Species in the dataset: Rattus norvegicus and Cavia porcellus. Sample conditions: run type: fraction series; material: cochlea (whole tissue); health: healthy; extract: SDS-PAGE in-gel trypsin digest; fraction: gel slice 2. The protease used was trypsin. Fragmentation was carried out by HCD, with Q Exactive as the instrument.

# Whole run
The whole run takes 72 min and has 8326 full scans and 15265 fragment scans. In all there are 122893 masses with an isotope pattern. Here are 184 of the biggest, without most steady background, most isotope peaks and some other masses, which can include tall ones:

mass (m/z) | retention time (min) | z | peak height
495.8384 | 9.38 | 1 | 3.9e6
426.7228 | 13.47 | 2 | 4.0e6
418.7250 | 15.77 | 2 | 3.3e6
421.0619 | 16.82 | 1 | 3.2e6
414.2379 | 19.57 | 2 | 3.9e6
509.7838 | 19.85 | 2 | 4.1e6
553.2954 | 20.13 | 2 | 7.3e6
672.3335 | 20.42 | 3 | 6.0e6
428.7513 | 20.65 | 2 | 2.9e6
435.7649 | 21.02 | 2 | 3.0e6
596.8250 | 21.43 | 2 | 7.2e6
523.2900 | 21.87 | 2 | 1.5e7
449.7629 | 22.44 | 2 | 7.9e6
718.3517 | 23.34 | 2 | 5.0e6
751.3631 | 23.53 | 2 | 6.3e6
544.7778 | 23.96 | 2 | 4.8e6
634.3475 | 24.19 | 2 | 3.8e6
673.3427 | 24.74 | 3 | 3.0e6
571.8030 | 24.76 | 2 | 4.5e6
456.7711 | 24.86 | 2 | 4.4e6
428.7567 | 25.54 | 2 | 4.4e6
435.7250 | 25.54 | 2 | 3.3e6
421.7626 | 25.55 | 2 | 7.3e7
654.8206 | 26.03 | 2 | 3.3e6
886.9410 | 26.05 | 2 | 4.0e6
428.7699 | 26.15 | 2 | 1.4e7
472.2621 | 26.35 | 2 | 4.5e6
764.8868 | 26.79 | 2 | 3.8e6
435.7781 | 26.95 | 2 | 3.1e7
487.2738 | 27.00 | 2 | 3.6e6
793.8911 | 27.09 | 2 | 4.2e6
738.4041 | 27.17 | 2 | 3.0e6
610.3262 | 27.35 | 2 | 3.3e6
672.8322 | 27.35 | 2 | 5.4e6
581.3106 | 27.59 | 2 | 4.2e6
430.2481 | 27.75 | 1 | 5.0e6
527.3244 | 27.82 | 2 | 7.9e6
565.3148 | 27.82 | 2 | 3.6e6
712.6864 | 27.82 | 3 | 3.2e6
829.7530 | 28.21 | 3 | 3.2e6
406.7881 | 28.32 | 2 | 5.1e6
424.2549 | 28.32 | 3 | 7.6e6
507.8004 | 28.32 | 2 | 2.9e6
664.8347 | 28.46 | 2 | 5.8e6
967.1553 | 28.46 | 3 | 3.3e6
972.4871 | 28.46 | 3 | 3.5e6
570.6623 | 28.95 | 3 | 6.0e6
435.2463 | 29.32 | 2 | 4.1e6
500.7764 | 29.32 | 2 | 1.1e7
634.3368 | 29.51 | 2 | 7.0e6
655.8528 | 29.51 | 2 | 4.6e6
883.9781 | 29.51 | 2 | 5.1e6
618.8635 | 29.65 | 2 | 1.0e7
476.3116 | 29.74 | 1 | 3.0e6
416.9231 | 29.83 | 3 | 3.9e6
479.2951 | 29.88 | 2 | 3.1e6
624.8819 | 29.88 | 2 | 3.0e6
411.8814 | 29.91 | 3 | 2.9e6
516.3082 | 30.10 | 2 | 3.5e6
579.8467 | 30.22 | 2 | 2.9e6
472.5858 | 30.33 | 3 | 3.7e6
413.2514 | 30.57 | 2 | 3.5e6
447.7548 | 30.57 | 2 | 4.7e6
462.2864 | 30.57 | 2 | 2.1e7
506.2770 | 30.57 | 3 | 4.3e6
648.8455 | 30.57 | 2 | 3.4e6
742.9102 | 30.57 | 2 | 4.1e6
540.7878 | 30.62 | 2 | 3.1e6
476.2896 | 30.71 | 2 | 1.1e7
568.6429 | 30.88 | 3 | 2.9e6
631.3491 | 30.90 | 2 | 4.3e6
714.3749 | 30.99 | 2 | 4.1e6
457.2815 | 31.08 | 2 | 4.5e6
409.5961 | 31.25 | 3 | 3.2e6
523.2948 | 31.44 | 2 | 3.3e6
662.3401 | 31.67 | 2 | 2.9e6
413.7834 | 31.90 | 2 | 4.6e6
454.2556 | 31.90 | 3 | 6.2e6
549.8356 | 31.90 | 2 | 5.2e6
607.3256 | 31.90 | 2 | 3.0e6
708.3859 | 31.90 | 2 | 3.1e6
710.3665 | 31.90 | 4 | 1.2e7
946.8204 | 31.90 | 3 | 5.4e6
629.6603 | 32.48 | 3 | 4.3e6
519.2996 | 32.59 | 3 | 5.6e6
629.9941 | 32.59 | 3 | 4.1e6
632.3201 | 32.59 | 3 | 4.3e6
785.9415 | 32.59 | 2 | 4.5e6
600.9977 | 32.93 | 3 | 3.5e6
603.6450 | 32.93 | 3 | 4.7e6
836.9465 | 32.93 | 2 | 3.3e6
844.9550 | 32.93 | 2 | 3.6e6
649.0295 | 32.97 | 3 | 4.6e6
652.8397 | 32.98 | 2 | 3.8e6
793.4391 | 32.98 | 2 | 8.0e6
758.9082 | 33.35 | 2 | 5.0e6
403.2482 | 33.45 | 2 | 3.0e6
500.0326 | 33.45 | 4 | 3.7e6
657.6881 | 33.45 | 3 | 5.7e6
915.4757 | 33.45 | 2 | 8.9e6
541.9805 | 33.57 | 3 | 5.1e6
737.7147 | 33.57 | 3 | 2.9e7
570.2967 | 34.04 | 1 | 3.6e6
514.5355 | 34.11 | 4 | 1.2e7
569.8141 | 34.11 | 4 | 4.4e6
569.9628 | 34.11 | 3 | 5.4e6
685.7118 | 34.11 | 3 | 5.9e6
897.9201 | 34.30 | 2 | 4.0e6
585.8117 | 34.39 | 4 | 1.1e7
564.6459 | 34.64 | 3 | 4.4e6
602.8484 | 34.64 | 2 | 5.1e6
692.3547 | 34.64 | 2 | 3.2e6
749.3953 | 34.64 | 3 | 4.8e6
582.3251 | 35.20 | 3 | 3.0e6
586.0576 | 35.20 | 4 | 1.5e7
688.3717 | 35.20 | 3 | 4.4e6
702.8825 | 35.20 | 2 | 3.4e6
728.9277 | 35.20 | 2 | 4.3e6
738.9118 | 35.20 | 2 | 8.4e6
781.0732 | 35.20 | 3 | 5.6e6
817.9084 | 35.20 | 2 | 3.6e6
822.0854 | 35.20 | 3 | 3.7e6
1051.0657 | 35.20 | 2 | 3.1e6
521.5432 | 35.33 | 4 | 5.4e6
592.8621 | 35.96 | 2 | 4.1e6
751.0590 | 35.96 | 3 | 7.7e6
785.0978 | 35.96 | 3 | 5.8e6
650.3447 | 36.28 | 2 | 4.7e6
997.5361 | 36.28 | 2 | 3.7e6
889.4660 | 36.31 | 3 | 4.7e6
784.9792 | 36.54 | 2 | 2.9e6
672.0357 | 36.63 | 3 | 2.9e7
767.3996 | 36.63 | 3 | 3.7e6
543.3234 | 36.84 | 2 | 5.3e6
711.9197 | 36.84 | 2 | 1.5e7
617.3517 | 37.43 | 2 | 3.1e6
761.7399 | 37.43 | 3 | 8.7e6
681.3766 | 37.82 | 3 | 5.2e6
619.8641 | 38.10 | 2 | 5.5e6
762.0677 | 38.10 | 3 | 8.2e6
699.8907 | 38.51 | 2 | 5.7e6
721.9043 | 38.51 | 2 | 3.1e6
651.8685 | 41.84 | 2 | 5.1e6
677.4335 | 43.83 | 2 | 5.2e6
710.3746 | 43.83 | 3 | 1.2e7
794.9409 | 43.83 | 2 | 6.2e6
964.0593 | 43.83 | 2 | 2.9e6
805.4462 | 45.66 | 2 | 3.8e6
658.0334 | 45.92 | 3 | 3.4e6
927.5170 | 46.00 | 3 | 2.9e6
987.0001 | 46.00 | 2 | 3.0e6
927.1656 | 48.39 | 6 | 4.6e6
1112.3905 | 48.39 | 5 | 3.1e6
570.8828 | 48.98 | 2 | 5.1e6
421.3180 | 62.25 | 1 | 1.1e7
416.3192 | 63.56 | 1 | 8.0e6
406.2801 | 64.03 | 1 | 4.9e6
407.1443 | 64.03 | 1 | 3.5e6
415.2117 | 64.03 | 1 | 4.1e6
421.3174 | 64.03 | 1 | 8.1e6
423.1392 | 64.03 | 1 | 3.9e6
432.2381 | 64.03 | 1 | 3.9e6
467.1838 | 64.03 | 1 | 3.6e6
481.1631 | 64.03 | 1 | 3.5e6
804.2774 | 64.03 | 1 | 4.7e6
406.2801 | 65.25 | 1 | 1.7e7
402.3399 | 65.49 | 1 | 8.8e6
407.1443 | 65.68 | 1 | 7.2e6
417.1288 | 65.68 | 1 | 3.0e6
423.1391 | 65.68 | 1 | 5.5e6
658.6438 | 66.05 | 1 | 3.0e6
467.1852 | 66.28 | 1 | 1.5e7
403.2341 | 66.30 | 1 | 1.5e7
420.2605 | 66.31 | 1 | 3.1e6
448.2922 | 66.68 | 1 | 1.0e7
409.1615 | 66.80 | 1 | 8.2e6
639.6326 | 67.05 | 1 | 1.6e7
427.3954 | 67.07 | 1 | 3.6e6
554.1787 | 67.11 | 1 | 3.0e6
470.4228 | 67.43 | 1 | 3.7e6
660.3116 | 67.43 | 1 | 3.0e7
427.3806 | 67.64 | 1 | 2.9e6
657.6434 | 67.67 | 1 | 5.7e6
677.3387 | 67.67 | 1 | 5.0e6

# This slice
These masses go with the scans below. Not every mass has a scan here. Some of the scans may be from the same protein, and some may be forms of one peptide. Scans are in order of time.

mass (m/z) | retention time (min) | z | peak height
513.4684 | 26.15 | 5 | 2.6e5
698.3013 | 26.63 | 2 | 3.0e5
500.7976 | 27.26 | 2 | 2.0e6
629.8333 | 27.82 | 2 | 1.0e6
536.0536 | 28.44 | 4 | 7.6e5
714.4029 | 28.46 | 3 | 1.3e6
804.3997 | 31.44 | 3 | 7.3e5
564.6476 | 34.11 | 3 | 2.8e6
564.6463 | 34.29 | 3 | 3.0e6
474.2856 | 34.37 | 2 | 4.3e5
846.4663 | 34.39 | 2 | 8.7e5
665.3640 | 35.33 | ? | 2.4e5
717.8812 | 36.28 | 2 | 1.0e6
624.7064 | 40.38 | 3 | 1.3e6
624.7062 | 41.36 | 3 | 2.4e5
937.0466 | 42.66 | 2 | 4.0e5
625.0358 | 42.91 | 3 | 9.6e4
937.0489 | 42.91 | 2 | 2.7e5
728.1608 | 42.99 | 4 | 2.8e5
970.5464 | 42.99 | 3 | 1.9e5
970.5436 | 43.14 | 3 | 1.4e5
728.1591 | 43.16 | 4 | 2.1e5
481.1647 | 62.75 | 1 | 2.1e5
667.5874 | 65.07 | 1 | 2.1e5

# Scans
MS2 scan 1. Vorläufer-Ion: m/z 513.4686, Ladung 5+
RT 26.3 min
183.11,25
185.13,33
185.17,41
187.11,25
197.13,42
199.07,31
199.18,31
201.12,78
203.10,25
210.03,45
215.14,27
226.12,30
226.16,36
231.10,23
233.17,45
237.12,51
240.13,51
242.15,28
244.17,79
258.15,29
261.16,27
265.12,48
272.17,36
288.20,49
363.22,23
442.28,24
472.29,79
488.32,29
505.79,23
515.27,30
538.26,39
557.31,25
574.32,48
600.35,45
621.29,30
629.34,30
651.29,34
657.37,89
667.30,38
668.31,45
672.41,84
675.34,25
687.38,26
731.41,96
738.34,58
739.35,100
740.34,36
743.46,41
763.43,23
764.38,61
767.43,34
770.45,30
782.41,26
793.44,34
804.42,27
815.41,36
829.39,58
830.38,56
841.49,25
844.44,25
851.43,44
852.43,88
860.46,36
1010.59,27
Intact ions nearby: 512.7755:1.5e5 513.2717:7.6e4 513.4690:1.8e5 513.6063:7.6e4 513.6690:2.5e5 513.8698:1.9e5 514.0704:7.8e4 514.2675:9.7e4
Potential peptides: {"SLEDEGVKEDNSLHWARPQKPK": "60%"}
Marked peaks: 244.17 -> y2; 1010.59 -> y8; 505.79 -> y8++; 574.32 -> y9++; 731.41 -> y12++; 201.12 -> b2; 226.16 -> y2-H2O; 242.15 -> y4-NH3++; 844.44 -> y14-H2O++; 183.11 -> b2-H2O

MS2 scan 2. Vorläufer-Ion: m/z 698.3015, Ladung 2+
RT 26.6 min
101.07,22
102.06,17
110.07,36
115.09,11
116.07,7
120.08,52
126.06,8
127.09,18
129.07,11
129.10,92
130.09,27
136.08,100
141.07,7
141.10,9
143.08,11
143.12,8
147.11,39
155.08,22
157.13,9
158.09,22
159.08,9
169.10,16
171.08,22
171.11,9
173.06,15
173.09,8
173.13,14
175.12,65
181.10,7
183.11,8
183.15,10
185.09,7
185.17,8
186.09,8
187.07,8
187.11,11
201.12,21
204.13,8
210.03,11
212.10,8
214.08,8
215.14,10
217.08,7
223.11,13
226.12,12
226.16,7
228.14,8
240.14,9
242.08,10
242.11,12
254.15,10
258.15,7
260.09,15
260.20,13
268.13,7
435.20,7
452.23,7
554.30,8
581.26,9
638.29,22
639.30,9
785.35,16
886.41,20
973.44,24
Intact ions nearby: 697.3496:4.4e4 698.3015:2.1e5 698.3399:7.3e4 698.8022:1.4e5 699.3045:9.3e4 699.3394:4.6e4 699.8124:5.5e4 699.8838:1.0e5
Potential peptides: {"DGSYSTFGENYR": "99%"}
Marked peaks: 175.12 -> y1; 452.23 -> y3; 581.26 -> y4; 638.29 -> y5; 785.35 -> y6; 886.41 -> y7; 973.44 -> y8; 173.06 -> b2; 260.09 -> b3; 158.09 -> y1-NH3; 435.20 -> y3-NH3; 242.08 -> b3-H2O; 102.06 -> immonium E; 120.08 -> immonium F; 136.08 -> immonium Y

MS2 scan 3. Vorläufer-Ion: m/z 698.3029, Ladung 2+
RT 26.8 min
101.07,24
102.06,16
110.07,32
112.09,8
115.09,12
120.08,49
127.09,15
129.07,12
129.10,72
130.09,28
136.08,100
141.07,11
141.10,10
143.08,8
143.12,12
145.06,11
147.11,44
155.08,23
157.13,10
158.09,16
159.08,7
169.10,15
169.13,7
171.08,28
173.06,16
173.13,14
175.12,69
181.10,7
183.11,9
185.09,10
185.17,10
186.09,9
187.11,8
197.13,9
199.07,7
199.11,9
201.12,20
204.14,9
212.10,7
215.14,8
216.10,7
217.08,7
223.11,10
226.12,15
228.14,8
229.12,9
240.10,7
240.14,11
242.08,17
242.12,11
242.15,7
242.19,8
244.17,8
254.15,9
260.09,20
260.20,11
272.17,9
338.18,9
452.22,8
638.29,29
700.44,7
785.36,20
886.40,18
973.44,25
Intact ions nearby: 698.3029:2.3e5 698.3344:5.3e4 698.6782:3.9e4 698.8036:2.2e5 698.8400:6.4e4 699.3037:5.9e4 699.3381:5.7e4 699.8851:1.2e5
Same precursor as scan 2 and at about the same time. Shared peaks include that scan's b2, b3, y1, y3, y5, y6, y7 and y8.
Potential peptides: {"DGSYSTFGENYR": "99%"}
Marked peaks: 175.12 -> y1; 338.18 -> y2; 452.22 -> y3; 638.29 -> y5; 785.36 -> y6; 886.40 -> y7; 973.44 -> y8; 173.06 -> b2; 260.09 -> b3; 158.09 -> y1-NH3; 242.08 -> b3-H2O; 145.06 -> a2; 102.06 -> immonium E; 112.09 -> immonium R-NH3; 120.08 -> immonium F; 136.08 -> immonium Y

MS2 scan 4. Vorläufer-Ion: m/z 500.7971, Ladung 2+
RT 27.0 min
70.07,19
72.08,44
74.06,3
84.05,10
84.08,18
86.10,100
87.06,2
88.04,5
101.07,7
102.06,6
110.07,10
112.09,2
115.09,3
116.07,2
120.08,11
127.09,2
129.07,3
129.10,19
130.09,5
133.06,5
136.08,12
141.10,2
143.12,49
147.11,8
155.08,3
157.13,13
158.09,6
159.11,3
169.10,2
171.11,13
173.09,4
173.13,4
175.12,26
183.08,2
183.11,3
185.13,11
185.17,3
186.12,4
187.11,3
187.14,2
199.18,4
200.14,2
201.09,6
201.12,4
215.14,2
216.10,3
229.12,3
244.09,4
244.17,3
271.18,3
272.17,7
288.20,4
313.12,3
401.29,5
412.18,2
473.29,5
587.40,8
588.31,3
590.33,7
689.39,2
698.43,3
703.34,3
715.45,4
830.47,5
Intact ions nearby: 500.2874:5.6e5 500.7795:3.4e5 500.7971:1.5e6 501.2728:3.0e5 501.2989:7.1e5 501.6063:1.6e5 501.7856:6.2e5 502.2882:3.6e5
Potential peptides: {"AVDQSVLLR": "98%"}
Marked peaks: 175.12 -> y1; 288.20 -> y2; 401.29 -> y3; 715.45 -> y6; 830.47 -> y7; 171.11 -> b2; 158.09 -> y1-NH3; 271.18 -> y2-NH3; 698.43 -> y6-NH3; 143.12 -> a2; 159.11 -> internal SV-CO; 169.10 -> internal SV-H2O; 187.11 -> internal SV; 216.10 -> internal QS; 244.09 -> internal DQ; 72.08 -> immonium V; 84.05 -> immonium Q-NH3; 86.10 -> immonium L/I; 88.04 -> immonium D; 101.07 -> immonium Q; 112.09 -> immonium R-NH3

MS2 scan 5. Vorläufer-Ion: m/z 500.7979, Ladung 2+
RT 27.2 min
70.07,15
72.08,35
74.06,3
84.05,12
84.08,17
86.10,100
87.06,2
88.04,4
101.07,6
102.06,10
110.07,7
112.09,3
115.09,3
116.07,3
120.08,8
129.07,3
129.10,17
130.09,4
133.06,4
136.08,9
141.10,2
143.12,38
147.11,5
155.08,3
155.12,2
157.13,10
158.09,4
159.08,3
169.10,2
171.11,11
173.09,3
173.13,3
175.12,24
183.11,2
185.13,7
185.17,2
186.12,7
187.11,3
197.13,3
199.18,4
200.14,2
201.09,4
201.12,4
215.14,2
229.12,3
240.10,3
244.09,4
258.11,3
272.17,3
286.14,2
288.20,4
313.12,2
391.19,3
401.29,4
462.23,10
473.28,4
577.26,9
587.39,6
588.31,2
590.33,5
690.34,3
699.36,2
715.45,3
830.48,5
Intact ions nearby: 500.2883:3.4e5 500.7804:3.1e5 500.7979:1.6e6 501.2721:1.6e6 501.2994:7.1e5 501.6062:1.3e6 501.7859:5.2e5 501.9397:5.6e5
Same precursor as scan 4 and at about the same time. The peaks in common include that scan's b2, y1, y2, y3, y6 and y7.
Potential peptides: {"AVDQSVLLR": "98%"}
Marked peaks: 175.12 -> y1; 288.20 -> y2; 401.29 -> y3; 587.39 -> y5; 715.45 -> y6; 830.48 -> y7; 171.11 -> b2; 286.14 -> b3; 158.09 -> y1-NH3; 143.12 -> a2; 169.10 -> internal SV-H2O; 187.11 -> internal SV; 244.09 -> internal DQ; 72.08 -> immonium V; 84.05 -> immonium Q-NH3; 86.10 -> immonium L/I; 88.04 -> immonium D; 101.07 -> immonium Q; 112.09 -> immonium R-NH3

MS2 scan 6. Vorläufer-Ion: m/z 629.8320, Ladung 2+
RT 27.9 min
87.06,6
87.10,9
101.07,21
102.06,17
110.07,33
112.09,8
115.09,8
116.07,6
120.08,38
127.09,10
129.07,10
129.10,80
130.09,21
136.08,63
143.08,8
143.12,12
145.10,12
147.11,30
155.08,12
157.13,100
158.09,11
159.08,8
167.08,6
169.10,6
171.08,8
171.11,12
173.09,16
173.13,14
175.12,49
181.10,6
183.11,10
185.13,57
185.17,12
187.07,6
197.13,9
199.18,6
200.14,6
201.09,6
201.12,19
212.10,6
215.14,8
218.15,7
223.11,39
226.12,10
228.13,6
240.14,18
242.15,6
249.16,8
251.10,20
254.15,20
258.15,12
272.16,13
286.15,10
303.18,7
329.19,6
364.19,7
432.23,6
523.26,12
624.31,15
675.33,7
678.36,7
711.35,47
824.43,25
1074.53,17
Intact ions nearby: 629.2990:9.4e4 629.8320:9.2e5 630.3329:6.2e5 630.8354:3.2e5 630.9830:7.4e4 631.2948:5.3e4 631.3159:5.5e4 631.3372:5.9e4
Potential peptides: {"AISYLSTGYQR": "99%"}
Marked peaks: 175.12 -> y1; 303.18 -> y2; 523.26 -> y4; 624.31 -> y5; 711.35 -> y6; 824.43 -> y7; 1074.53 -> y9; 185.13 -> b2; 272.16 -> b3; 158.09 -> y1-NH3; 286.15 -> y2-NH3; 254.15 -> b3-H2O; 157.13 -> a2; 159.08 -> internal TG; 173.13 -> internal IS-CO; 183.11 -> internal IS-H2O; 201.12 -> internal IS; 223.11 -> internal SY-CO; 251.10 -> internal SY; 364.19 -> internal ISY; 101.07 -> immonium Q; 112.09 -> immonium R-NH3; 136.08 -> immonium Y

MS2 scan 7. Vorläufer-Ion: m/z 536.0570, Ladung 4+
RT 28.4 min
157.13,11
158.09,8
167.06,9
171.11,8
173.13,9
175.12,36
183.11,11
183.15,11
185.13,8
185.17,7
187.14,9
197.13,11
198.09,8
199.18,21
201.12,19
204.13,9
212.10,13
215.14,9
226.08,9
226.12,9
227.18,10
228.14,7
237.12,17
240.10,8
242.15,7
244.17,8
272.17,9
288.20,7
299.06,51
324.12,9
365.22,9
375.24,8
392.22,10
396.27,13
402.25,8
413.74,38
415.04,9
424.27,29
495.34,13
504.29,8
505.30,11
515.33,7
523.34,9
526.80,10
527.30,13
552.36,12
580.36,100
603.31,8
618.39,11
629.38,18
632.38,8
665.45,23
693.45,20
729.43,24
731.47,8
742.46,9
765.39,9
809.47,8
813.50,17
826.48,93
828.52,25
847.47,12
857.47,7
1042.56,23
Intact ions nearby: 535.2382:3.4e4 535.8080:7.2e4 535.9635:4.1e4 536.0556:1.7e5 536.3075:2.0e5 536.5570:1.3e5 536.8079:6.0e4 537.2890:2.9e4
Potential peptides: {"RVPAVGIAATYSEPPKETVR": "99%"}
Marked peaks: 175.12 -> y1; 375.24 -> y3; 729.43 -> y6; 365.22 -> y6++; 826.48 -> y7; 413.74 -> y7++; 1042.56 -> y9; 603.31 -> y10++; 424.27 -> b4; 523.34 -> b5; 580.36 -> b6; 693.45 -> b7; 158.09 -> y1-NH3; 396.27 -> a4; 495.34 -> a5; 552.36 -> a6; 665.45 -> a7; 157.13 -> internal IA-CO; 171.11 -> internal AV; 173.13 -> internal TV-CO; 183.11 -> internal TV-H2O; 185.13 -> internal IA; 197.13 -> internal VP; 201.12 -> internal TV; 228.14 -> internal AVG; 242.15 -> internal GIA

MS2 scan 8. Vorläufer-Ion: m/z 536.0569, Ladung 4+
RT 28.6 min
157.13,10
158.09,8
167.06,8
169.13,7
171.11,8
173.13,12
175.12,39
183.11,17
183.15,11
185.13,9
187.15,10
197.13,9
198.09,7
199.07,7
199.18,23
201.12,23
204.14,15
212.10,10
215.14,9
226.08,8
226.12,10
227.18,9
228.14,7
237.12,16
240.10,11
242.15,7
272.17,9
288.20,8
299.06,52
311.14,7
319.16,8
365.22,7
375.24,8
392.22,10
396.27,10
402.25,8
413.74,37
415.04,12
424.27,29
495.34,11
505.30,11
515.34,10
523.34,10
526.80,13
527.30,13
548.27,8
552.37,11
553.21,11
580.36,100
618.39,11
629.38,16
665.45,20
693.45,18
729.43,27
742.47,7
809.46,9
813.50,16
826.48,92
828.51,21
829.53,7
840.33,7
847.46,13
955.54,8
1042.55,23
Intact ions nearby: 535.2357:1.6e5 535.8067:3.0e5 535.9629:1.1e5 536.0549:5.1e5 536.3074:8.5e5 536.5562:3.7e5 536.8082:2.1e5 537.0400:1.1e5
The same precursor as scan 7 and at about the same time. Recurring here: scan 7's b7, y1, y3, y6, y6++, y7, y7++ and y9.
Potential peptides: {"RVPAVGIAATYSEPPKETVR": "99%"}
Marked peaks: 175.12 -> y1; 375.24 -> y3; 729.43 -> y6; 365.22 -> y6++; 826.48 -> y7; 413.74 -> y7++; 955.54 -> y8; 1042.55 -> y9; 424.27 -> b4; 523.34 -> b5; 580.36 -> b6; 693.45 -> b7; 158.09 -> y1-NH3; 809.46 -> y7-NH3; 396.27 -> a4; 495.34 -> a5; 552.37 -> a6; 665.45 -> a7; 157.13 -> internal IA-CO; 169.13 -> internal VP-CO; 171.11 -> internal AV; 173.13 -> internal TV-CO; 183.11 -> internal TV-H2O; 185.13 -> internal IA; 197.13 -> internal VP; 201.12 -> internal TV; 228.14 -> internal AVG; 242.15 -> internal GIA

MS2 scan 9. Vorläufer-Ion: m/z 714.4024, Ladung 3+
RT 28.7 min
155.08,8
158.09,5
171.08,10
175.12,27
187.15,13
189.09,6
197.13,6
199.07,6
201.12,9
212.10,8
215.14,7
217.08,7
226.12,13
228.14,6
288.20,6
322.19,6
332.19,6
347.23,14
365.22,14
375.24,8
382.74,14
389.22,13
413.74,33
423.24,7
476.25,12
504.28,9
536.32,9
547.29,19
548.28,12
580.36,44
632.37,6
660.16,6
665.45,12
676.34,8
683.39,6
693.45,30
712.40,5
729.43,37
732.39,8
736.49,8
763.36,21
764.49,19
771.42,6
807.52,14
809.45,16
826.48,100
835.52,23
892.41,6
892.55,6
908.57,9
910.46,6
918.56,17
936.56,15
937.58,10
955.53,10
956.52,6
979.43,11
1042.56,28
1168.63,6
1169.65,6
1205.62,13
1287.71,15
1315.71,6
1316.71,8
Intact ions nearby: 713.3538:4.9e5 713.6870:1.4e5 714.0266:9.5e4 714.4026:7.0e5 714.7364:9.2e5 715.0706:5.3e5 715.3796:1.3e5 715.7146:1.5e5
Same neutral mass as scan 8, at another charge and at about the same time. Recurring here: scan 8's y1, y3, y6, y6++, y7, y7++, y8 and y9.
Potential peptides: {"RVPAVGIAATYSEPPKETVR": "99%"}
Marked peaks: 175.12 -> y1; 375.24 -> y3; 504.28 -> y4; 632.37 -> y5; 729.43 -> y6; 365.22 -> y6++; 826.48 -> y7; 413.74 -> y7++; 955.53 -> y8; 1042.56 -> y9; 1205.62 -> y10; 580.36 -> b6; 693.45 -> b7; 347.23 -> b7++; 764.49 -> b8; 382.74 -> b8++; 835.52 -> b9; 936.56 -> b10; 1315.71 -> b13; 158.09 -> y1-NH3; 712.40 -> y6-NH3; 809.45 -> y7-NH3; 918.56 -> b10-H2O; 665.45 -> a7; 736.49 -> a8; 807.52 -> a9; 908.57 -> a10; 1287.71 -> a13; 189.09 -> internal SE-CO; 197.13 -> internal VP; 199.07 -> internal SE-H2O; 201.12 -> internal TV; 217.08 -> internal SE; 228.14 -> internal AVG; 1316.71 -> b13 13C

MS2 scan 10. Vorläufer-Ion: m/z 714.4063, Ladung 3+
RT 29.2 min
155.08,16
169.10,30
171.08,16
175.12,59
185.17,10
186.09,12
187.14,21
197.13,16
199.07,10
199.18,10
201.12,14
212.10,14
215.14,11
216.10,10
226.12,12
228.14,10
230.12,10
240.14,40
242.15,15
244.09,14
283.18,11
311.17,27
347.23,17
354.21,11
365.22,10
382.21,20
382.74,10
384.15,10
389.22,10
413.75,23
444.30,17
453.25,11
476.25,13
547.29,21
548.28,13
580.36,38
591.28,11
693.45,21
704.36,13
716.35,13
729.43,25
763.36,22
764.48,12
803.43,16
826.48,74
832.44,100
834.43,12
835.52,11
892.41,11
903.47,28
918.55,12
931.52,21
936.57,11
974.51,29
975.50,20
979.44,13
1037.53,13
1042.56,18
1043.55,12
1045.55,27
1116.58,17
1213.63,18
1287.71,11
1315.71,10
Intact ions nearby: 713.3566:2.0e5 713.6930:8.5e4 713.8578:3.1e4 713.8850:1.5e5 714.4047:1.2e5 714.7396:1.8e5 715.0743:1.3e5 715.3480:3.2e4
Same neutral mass as scan 8, at another charge. The peaks in common include scan 8's b6, b7, y1, y6, y6++, y7, y7++ and y9.
Potential peptides: {"RVPAVGIAATYSEPPKETVR": "90%"}
Marked peaks: 175.12 -> y1; 729.43 -> y6; 365.22 -> y6++; 826.48 -> y7; 413.75 -> y7++; 1042.56 -> y9; 580.36 -> b6; 693.45 -> b7; 347.23 -> b7++; 764.48 -> b8; 382.74 -> b8++; 835.52 -> b9; 936.57 -> b10; 1315.71 -> b13; 918.55 -> b10-H2O; 1287.71 -> a13; 228.14 -> internal AVG; 242.15 -> internal GIA

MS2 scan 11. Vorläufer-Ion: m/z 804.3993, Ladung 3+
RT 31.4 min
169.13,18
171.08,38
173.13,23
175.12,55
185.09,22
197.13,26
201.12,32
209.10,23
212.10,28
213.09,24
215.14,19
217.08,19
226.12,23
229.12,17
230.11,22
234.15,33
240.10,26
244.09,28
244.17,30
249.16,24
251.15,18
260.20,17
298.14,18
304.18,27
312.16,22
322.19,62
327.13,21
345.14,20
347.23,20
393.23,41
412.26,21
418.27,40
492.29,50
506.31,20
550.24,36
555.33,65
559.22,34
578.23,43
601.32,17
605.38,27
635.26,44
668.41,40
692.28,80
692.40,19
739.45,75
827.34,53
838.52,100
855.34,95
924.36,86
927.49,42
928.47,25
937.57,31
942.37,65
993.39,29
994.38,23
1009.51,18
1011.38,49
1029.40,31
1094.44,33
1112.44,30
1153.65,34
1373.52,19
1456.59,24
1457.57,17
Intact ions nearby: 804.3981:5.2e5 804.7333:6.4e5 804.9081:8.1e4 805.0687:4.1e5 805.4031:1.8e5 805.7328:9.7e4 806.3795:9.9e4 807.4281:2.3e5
Potential peptides: {"[Gln->pyro-Glu]-QQNSHGGYSSTQDTVVALHALSK": "99%"}
Marked peaks: 234.15 -> y2; 347.23 -> y3; 418.27 -> y4; 555.33 -> y5; 668.41 -> y6; 739.45 -> y7; 838.52 -> y8; 937.57 -> y9; 1153.65 -> y11; 240.10 -> b2; 578.23 -> b5; 635.26 -> b6; 692.28 -> b7; 855.34 -> b8; 942.37 -> b9; 1029.40 -> b10; 201.12 -> y4-NH3++; 924.36 -> b9-H2O; 1011.38 -> b10-H2O; 1112.44 -> b11-H2O; 1456.59 -> b14-H2O; 1457.57 -> b14-NH3; 212.10 -> a2; 550.24 -> a5; 827.34 -> a8; 209.10 -> internal HA; 217.08 -> internal DT; 230.11 -> internal TQ; 244.09 -> internal QD; 251.15 -> internal LH; 322.19 -> internal ALH; 327.13 -> internal TQD-H2O; 345.14 -> internal TQD; 393.23 -> internal ALHA

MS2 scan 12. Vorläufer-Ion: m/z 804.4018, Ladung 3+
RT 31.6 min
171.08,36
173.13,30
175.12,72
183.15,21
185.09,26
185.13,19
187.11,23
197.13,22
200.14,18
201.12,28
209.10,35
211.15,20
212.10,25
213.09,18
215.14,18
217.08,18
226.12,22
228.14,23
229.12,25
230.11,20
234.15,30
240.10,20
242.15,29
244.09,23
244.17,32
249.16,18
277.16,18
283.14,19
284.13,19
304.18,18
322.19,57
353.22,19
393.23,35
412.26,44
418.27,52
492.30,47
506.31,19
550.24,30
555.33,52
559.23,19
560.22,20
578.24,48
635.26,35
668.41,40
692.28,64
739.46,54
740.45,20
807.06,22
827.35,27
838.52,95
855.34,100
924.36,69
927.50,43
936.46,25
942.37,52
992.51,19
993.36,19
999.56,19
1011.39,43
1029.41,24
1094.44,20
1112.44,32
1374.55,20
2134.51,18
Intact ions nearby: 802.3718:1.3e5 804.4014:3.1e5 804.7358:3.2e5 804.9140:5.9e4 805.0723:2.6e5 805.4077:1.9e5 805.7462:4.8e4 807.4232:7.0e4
Same precursor as scan 11 and at about the same time. The peaks in common include scan 11's b9, b10, y2, y4, y5, y6, y7 and y8.
Potential peptides: {"[Gln->pyro-Glu]-QQNSHGGYSSTQDTVVALHALSK": "99%"}
Marked peaks: 234.15 -> y2; 418.27 -> y4; 555.33 -> y5; 668.41 -> y6; 739.46 -> y7; 838.52 -> y8; 240.10 -> b2; 578.24 -> b5; 635.26 -> b6; 692.28 -> b7; 855.34 -> b8; 942.37 -> b9; 1029.41 -> b10; 201.12 -> y4-NH3++; 560.22 -> b5-H2O; 924.36 -> b9-H2O; 1011.39 -> b10-H2O; 1112.44 -> b11-H2O; 212.10 -> a2; 550.24 -> a5; 827.35 -> a8; 185.13 -> internal AL; 209.10 -> internal HA; 217.08 -> internal DT; 230.11 -> internal TQ; 244.09 -> internal QD; 322.19 -> internal ALH; 393.23 -> internal ALHA

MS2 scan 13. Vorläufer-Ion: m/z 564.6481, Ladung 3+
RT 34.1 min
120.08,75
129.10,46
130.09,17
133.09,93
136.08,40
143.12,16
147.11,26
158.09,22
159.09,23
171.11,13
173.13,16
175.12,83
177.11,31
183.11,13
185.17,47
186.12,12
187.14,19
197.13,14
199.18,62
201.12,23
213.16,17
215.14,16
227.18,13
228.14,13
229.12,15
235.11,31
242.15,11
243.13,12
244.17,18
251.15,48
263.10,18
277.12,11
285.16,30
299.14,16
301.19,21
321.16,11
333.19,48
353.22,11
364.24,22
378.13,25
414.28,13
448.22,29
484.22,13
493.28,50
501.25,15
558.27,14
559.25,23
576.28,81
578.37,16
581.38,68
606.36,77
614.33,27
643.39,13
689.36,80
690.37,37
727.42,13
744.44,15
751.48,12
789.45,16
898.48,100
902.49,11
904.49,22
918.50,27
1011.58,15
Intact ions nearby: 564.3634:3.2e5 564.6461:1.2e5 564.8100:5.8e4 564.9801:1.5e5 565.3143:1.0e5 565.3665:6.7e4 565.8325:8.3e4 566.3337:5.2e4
Potential peptides: {"LHLELPSNVIQDSAR": "99%"}
Marked peaks: 175.12 -> y1; 333.19 -> y3; 448.22 -> y4; 576.28 -> y5; 689.36 -> y6; 251.15 -> b2; 364.24 -> b3; 493.28 -> b4; 606.36 -> b5; 904.49 -> b8; 158.09 -> y1-NH3; 558.27 -> y5-H2O; 559.25 -> y5-NH3; 578.37 -> a5; 299.14 -> internal PSN

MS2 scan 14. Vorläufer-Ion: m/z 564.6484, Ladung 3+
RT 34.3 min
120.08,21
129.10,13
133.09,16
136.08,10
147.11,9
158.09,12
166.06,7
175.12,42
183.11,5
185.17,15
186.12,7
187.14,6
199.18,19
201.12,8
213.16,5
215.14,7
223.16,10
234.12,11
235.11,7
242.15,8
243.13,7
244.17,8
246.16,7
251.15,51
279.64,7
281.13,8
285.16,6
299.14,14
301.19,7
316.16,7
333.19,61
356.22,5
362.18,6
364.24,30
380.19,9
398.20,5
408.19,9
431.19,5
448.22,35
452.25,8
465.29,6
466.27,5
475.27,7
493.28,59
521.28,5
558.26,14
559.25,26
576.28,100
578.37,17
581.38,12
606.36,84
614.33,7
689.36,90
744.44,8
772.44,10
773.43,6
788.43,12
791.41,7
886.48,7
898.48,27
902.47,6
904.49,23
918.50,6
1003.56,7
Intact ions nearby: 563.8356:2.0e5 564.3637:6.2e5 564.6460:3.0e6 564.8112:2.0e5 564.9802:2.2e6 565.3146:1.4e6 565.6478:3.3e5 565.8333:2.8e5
Same precursor as scan 13 and at about the same time. Recurring here: that scan's b4, b5, b8, y1, y3, y4, y5 and y6.
Potential peptides: {"LHLELPSNVIQDSAR": "99%"}
Marked peaks: 175.12 -> y1; 246.16 -> y2; 333.19 -> y3; 448.22 -> y4; 576.28 -> y5; 689.36 -> y6; 788.43 -> y7; 902.47 -> y8; 251.15 -> b2; 364.24 -> b3; 493.28 -> b4; 606.36 -> b5; 904.49 -> b8; 1003.56 -> b9; 158.09 -> y1-NH3; 316.16 -> y3-NH3; 431.19 -> y4-NH3; 558.26 -> y5-H2O; 559.25 -> y5-NH3; 279.64 -> y5-H2O++; 475.27 -> b4-H2O; 772.44 -> b7-H2O; 886.48 -> b8-H2O; 223.16 -> a2; 465.29 -> a4; 578.37 -> a5; 185.17 -> internal VI-CO; 213.16 -> internal VI; 215.14 -> internal LE-CO; 242.15 -> internal IQ; 243.13 -> internal LE; 281.13 -> internal PSN-H2O; 299.14 -> internal PSN; 356.22 -> internal LEL; 362.18 -> internal HLE-H2O; 380.19 -> internal HLE

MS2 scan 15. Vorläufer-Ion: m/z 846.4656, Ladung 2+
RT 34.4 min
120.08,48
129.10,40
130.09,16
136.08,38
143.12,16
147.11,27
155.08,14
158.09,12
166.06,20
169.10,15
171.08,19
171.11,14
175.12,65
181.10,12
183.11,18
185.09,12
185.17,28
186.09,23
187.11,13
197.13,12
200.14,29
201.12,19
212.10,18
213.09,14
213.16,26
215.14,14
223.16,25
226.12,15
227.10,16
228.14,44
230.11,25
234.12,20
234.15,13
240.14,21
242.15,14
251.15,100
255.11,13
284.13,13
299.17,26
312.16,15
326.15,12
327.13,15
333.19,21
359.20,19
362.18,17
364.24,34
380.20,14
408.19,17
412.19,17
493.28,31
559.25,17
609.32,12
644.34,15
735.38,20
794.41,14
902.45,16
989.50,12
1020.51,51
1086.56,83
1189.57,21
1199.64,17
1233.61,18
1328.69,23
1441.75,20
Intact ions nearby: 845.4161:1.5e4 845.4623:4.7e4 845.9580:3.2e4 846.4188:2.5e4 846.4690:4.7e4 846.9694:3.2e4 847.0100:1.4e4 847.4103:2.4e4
Same neutral mass as scan 13, in a different charge state and at about the same time. The peaks in common include scan 13's b2, b3, b4, y1 and y3.
Potential peptides: {"LHLELPSNVIQDSAR": "99%"}
Marked peaks: 175.12 -> y1; 333.19 -> y3; 989.50 -> y9; 1086.56 -> y10; 1199.64 -> y11; 1328.69 -> y12; 251.15 -> b2; 364.24 -> b3; 493.28 -> b4; 158.09 -> y1-NH3; 559.25 -> y5-NH3; 223.16 -> a2; 362.18 -> internal HLE-H2O; 380.20 -> internal HLE

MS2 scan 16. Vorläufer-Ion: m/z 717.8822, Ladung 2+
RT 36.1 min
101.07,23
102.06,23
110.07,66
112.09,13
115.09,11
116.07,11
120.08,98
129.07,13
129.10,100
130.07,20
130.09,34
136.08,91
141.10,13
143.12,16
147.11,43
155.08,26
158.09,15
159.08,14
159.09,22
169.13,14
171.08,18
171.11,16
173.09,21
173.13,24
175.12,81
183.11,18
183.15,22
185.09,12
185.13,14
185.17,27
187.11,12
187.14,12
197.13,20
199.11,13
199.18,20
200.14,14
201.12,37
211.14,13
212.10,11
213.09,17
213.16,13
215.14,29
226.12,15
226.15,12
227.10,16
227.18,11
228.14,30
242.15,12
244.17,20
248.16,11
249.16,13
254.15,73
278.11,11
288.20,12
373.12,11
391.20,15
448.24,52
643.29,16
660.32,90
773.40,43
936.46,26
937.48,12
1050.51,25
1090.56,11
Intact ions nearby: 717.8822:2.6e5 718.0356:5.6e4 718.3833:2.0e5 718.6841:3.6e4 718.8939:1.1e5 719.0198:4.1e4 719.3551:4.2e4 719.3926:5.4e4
Potential peptides: {"ATVLNYLPDC[Carbamidomethyl]IR": "99%"}
Marked peaks: 175.12 -> y1; 288.20 -> y2; 448.24 -> y3; 660.32 -> y5; 773.40 -> y6; 936.46 -> y7; 1050.51 -> y8; 173.09 -> b2; 158.09 -> y1-NH3; 643.29 -> y5-NH3; 155.08 -> b2-H2O; 254.15 -> b3-H2O; 244.17 -> a3; 373.12 -> internal PDC[Carbamidomethyl]; 391.20 -> internal LNY; 112.09 -> immonium R-NH3; 136.08 -> immonium Y

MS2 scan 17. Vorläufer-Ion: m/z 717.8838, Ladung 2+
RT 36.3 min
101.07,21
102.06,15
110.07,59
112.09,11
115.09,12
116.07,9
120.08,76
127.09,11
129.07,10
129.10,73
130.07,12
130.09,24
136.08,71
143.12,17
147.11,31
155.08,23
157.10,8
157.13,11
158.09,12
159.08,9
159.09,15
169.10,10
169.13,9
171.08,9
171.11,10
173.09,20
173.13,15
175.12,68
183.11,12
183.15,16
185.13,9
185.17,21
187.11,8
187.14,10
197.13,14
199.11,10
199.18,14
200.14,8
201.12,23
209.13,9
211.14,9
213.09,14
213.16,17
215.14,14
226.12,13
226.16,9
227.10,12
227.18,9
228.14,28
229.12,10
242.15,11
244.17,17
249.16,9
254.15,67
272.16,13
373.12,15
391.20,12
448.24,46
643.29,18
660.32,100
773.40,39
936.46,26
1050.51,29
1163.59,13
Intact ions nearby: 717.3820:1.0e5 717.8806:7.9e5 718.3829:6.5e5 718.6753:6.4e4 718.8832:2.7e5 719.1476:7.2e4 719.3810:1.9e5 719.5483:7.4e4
Same precursor as scan 16 and at about the same time. Shared peaks include scan 16's b2, y1, y3, y5, y6, y7 and y8.
Potential peptides: {"ATVLNYLPDC[Carbamidomethyl]IR": "99%"}
Marked peaks: 175.12 -> y1; 448.24 -> y3; 660.32 -> y5; 773.40 -> y6; 936.46 -> y7; 1050.51 -> y8; 1163.59 -> y9; 173.09 -> b2; 272.16 -> b3; 158.09 -> y1-NH3; 643.29 -> y5-NH3; 155.08 -> b2-H2O; 254.15 -> b3-H2O; 244.17 -> a3; 173.13 -> internal TV-CO; 183.11 -> internal TV-H2O; 183.15 -> internal LP-CO; 185.17 -> internal VL-CO; 200.14 -> internal LN-CO; 201.12 -> internal TV; 211.14 -> internal LP; 213.09 -> internal PD; 213.16 -> internal VL; 228.14 -> internal LN; 373.12 -> internal PDC[Carbamidomethyl]; 112.09 -> immonium R-NH3; 136.08 -> immonium Y

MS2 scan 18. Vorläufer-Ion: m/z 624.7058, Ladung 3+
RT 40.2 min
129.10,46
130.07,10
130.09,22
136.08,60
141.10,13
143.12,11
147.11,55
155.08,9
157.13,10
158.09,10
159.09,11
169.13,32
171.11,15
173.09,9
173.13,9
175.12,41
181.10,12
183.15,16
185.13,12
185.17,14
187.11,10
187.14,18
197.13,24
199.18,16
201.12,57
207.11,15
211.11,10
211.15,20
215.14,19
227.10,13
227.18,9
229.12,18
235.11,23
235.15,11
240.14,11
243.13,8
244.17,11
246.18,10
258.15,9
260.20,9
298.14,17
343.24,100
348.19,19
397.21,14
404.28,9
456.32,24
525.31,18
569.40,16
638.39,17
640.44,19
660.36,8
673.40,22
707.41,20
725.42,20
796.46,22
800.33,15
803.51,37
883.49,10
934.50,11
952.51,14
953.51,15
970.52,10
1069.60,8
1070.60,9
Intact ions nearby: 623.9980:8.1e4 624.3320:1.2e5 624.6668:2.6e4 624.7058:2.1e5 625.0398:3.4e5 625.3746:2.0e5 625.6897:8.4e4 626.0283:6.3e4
Potential peptides: {"KPEAVLSASSVYALLPVK": "98%"}
Marked peaks: 147.11 -> y1; 246.18 -> y2; 343.24 -> y3; 456.32 -> y4; 569.40 -> y5; 640.44 -> y6; 803.51 -> y7; 525.31 -> b5; 638.39 -> b6; 725.42 -> b7; 796.46 -> b8; 883.49 -> b9; 970.52 -> b10; 1069.60 -> b11; 129.10 -> y1-H2O; 130.09 -> y1-NH3; 707.41 -> b7-H2O; 952.51 -> b10-H2O; 143.12 -> internal AV-CO; 157.13 -> internal AL-CO; 169.13 -> internal PV-CO; 171.11 -> internal AV; 173.13 -> internal LS-CO; 183.15 -> internal LP-CO; 185.13 -> internal AL; 187.11 -> internal SV; 197.13 -> internal PV; 199.18 -> internal LL-CO; 201.12 -> internal LS; 207.11 -> internal YA-CO; 211.15 -> internal LP; 227.10 -> internal PE; 227.18 -> internal LL; 235.11 -> internal YA; 298.14 -> internal PEA; 348.19 -> internal YAL; 397.21 -> internal PEAV; 136.08 -> immonium Y; 953.51 -> b10-H2O 13C; 1070.60 -> b11 13C

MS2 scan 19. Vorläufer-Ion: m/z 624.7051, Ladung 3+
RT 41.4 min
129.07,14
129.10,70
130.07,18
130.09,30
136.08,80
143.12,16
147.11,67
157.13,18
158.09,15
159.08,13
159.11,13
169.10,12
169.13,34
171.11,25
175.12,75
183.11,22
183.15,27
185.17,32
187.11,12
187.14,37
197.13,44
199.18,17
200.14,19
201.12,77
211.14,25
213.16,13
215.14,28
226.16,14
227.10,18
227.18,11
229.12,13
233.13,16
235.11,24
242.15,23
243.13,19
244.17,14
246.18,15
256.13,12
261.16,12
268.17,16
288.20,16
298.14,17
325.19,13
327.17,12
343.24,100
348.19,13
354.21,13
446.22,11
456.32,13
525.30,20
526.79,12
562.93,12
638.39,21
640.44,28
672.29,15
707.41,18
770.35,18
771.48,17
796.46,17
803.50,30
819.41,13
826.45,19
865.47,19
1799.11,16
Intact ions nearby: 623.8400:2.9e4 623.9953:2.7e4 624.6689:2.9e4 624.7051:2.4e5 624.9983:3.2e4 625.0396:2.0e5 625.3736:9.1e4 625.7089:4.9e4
Same precursor as scan 18. The peaks in common include that scan's b6, b8, y1, y2, y3, y4, y6 and y7.
Potential peptides: {"KPEAVLSASSVYALLPVK": "99%"}
Marked peaks: 147.11 -> y1; 246.18 -> y2; 343.24 -> y3; 456.32 -> y4; 640.44 -> y6; 803.50 -> y7; 226.16 -> b2; 525.30 -> b5; 638.39 -> b6; 796.46 -> b8; 129.10 -> y1-H2O; 130.09 -> y1-NH3; 169.10 -> b3-H2O++; 707.41 -> b7-H2O; 354.21 -> b7-H2O++; 526.79 -> b11-NH3++; 298.14 -> internal PEA; 348.19 -> internal YAL; 136.08 -> immonium Y

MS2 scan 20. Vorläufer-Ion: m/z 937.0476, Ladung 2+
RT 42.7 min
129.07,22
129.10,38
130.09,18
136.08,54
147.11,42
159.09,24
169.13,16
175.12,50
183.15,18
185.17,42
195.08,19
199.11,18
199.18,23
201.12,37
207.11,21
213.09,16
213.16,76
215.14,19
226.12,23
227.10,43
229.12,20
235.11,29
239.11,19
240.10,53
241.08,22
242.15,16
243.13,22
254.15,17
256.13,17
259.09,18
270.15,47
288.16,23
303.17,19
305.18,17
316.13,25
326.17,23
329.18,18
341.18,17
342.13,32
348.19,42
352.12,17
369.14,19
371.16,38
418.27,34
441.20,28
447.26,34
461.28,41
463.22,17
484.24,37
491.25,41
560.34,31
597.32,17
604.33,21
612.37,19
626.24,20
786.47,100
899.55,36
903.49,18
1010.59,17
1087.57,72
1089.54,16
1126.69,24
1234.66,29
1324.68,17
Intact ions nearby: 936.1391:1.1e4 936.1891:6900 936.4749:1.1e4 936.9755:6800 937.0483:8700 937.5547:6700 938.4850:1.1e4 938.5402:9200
Potential peptides: {"VLIYAILPSGEIIADSAK": "90%"}
Marked peaks: 147.11 -> y1; 305.18 -> y3; 491.25 -> y5; 604.33 -> y6; 903.49 -> y9; 1087.57 -> y11; 213.16 -> b2; 560.34 -> b5; 129.10 -> y1-H2O; 130.09 -> y1-NH3; 201.12 -> y2-NH3; 288.16 -> y3-NH3; 185.17 -> a2; 348.19 -> internal IYA; 371.16 -> internal PSGE; 461.28 -> internal LIYA; 484.24 -> internal PSGEI; 597.32 -> internal PSGEII; 136.08 -> immonium Y

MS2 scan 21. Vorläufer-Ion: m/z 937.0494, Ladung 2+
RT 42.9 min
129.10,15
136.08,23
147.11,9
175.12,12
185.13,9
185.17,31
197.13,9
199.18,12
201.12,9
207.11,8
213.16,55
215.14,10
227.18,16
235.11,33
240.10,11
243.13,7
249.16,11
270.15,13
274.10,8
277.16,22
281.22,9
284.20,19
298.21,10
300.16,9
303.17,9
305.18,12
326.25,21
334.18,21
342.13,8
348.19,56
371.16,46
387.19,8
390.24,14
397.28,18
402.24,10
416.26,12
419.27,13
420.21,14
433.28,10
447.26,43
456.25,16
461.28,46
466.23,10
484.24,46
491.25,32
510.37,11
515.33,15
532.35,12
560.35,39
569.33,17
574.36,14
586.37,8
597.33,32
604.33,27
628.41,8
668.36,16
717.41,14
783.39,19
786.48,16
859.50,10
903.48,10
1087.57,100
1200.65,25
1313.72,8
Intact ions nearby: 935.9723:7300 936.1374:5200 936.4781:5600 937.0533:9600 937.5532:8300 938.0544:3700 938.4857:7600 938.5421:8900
Same precursor as scan 20 and at about the same time. The peaks in common include scan 20's b2, b5, y1, y3, y5, y6, y9 and y11.
Potential peptides: {"VLIYAILPSGEIIADSAK": "98%"}
Marked peaks: 147.11 -> y1; 305.18 -> y3; 420.21 -> y4; 491.25 -> y5; 604.33 -> y6; 717.41 -> y7; 903.48 -> y9; 1087.57 -> y11; 1200.65 -> y12; 213.16 -> b2; 326.25 -> b3; 560.35 -> b5; 129.10 -> y1-H2O; 201.12 -> y2-NH3; 185.17 -> a2; 532.35 -> a5; 274.10 -> internal SGE; 298.21 -> internal AIL; 300.16 -> internal GEI; 348.19 -> internal IYA; 371.16 -> internal PSGE; 387.19 -> internal SGEI; 390.24 -> internal LIY; 461.28 -> internal LIYA; 484.24 -> internal PSGEI; 597.33 -> internal PSGEII; 136.08 -> immonium Y

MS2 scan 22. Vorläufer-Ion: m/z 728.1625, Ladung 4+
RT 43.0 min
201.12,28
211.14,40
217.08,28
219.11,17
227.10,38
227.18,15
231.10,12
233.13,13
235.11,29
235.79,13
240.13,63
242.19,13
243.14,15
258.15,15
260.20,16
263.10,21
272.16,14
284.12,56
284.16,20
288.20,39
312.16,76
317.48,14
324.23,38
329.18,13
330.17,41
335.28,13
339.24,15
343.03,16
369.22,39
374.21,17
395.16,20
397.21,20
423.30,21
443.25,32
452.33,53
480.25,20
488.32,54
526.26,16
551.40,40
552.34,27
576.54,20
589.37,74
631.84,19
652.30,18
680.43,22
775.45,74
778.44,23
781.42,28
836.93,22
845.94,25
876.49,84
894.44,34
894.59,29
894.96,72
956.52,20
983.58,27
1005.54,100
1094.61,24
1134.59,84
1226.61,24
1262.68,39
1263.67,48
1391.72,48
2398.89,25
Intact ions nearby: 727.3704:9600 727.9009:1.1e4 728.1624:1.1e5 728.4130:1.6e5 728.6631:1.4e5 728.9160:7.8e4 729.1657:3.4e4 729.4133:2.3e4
Potential peptides: {"DTIIKPLLVEPEGIEKEETWTSLIR": "99%"}
Marked peaks: 288.20 -> y2; 488.32 -> y4; 589.37 -> y5; 775.45 -> y6; 876.49 -> y7; 1005.54 -> y8; 1134.59 -> y9; 1262.68 -> y10; 631.84 -> y10++; 1391.72 -> y11; 781.42 -> y13++; 845.94 -> y14++; 217.08 -> b2; 330.17 -> b3; 443.25 -> b4; 836.93 -> y14-H2O++; 312.16 -> b3-H2O; 201.12 -> internal SL; 211.14 -> internal PL; 227.10 -> internal EP; 227.18 -> internal II; 231.10 -> internal ET; 240.13 -> internal EK-H2O; 242.19 -> internal IK; 243.14 -> internal IE; 258.15 -> internal EK; 284.12 -> internal PEG; 324.23 -> internal PLL; 339.24 -> internal IKP; 397.21 -> internal PEGI; 423.30 -> internal PLLV; 452.33 -> internal IIKP; 526.26 -> internal PEGIE; 552.34 -> internal PLLVE

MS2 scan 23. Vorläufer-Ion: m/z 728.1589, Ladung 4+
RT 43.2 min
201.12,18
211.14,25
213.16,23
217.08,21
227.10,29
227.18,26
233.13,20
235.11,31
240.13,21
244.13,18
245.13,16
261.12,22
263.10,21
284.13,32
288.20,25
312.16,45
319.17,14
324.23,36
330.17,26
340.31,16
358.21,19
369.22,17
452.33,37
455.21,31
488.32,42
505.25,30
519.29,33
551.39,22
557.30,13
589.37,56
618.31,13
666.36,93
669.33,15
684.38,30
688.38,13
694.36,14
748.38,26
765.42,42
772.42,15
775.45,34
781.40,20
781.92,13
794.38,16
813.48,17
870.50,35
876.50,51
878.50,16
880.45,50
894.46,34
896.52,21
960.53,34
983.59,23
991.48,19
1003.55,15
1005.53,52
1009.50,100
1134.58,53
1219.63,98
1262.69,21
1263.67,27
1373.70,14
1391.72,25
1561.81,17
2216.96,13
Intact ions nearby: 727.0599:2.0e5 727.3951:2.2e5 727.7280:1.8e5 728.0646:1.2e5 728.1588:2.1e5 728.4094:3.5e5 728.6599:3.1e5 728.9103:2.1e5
Same precursor as scan 22 and at about the same time. Shared peaks include that scan's y4, y5, y6, y7, y8, y9, y10 and y11.
Potential peptides: {"DTIIKPLLVEPEGIEKEETWTSLIR": "99%"}
Marked peaks: 288.20 -> y2; 488.32 -> y4; 589.37 -> y5; 775.45 -> y6; 876.50 -> y7; 1005.53 -> y8; 1134.58 -> y9; 1262.69 -> y10; 1391.72 -> y11; 1561.81 -> y13; 781.40 -> y13++; 894.46 -> y15++; 217.08 -> b2; 330.17 -> b3; 1373.70 -> y11-H2O; 772.42 -> y13-H2O++; 312.16 -> b3-H2O; 284.13 -> internal PEG; 324.23 -> internal PLL; 452.33 -> internal IIKP; 455.21 -> internal VEPE

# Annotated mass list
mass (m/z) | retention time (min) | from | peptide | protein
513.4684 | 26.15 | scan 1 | SLEDEGVKEDNSLHWARPQKPK (uncertain) | Alpha-macroglobulin (Q60486), if the peptide is right
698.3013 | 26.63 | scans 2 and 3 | DGSYSTFGENYR | Alpha-macroglobulin (Q60486)
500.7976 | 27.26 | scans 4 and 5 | AVDQSVLLR | Alpha-macroglobulin (Q60486)
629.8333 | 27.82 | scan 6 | AISYLSTGYQR | Alpha-macroglobulin (Q60486)
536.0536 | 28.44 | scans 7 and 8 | RVPAVGIAATYSEPPKETVR | Alpha-macroglobulin (Q60486)
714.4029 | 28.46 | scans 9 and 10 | RVPAVGIAATYSEPPKETVR | Alpha-macroglobulin (Q60486)
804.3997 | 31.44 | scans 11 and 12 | [Gln->pyro-Glu]-QQNSHGGYSSTQDTVVALHALSK | Alpha-macroglobulin (Q60486)
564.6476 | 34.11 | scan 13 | LHLELPSNVIQDSAR | Alpha-macroglobulin (Q60486)
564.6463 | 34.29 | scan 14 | LHLELPSNVIQDSAR | Alpha-macroglobulin (Q60486)
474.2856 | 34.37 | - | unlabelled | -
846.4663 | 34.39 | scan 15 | LHLELPSNVIQDSAR | Alpha-macroglobulin (Q60486)
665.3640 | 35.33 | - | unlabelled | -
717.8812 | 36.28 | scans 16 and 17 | ATVLNYLPDC[Carbamidomethyl]IR | Alpha-macroglobulin (Q60486)
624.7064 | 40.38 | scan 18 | KPEAVLSASSVYALLPVK | Alpha-macroglobulin (Q60486)
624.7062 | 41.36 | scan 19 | KPEAVLSASSVYALLPVK | Alpha-macroglobulin (Q60486)
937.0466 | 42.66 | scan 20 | VLIYAILPSGEIIADSAK | Alpha-macroglobulin (Q60486)
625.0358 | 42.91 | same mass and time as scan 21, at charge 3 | VLIYAILPSGEIIADSAK | Alpha-macroglobulin (Q60486)
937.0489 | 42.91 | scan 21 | VLIYAILPSGEIIADSAK | Alpha-macroglobulin (Q60486)
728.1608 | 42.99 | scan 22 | DTIIKPLLVEPEGIEKEETWTSLIR | Alpha-macroglobulin (Q60486)
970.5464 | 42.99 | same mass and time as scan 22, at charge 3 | DTIIKPLLVEPEGIEKEETWTSLIR | Alpha-macroglobulin (Q60486)
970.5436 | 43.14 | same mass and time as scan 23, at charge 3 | DTIIKPLLVEPEGIEKEETWTSLIR | Alpha-macroglobulin (Q60486)
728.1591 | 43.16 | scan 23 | DTIIKPLLVEPEGIEKEETWTSLIR | Alpha-macroglobulin (Q60486)
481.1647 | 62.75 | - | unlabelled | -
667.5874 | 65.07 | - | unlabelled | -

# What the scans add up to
- Scans 2, 3, 4, 5, 6, 7, 8, 9, 10, 11, 12, 13, 14, 15, 16, 17, 18, 19, 20, 21, 22 and 23: 10 peptides of Alpha-macroglobulin (Q60486, Cavia porcellus). These scans cover residues 537-554, 596-622, 715-734, 814-825, 899-923, 933-947, 1006-1016, 1024-1035 and 1243-1265 of its 1476 residues. Scan 1 may belong here too.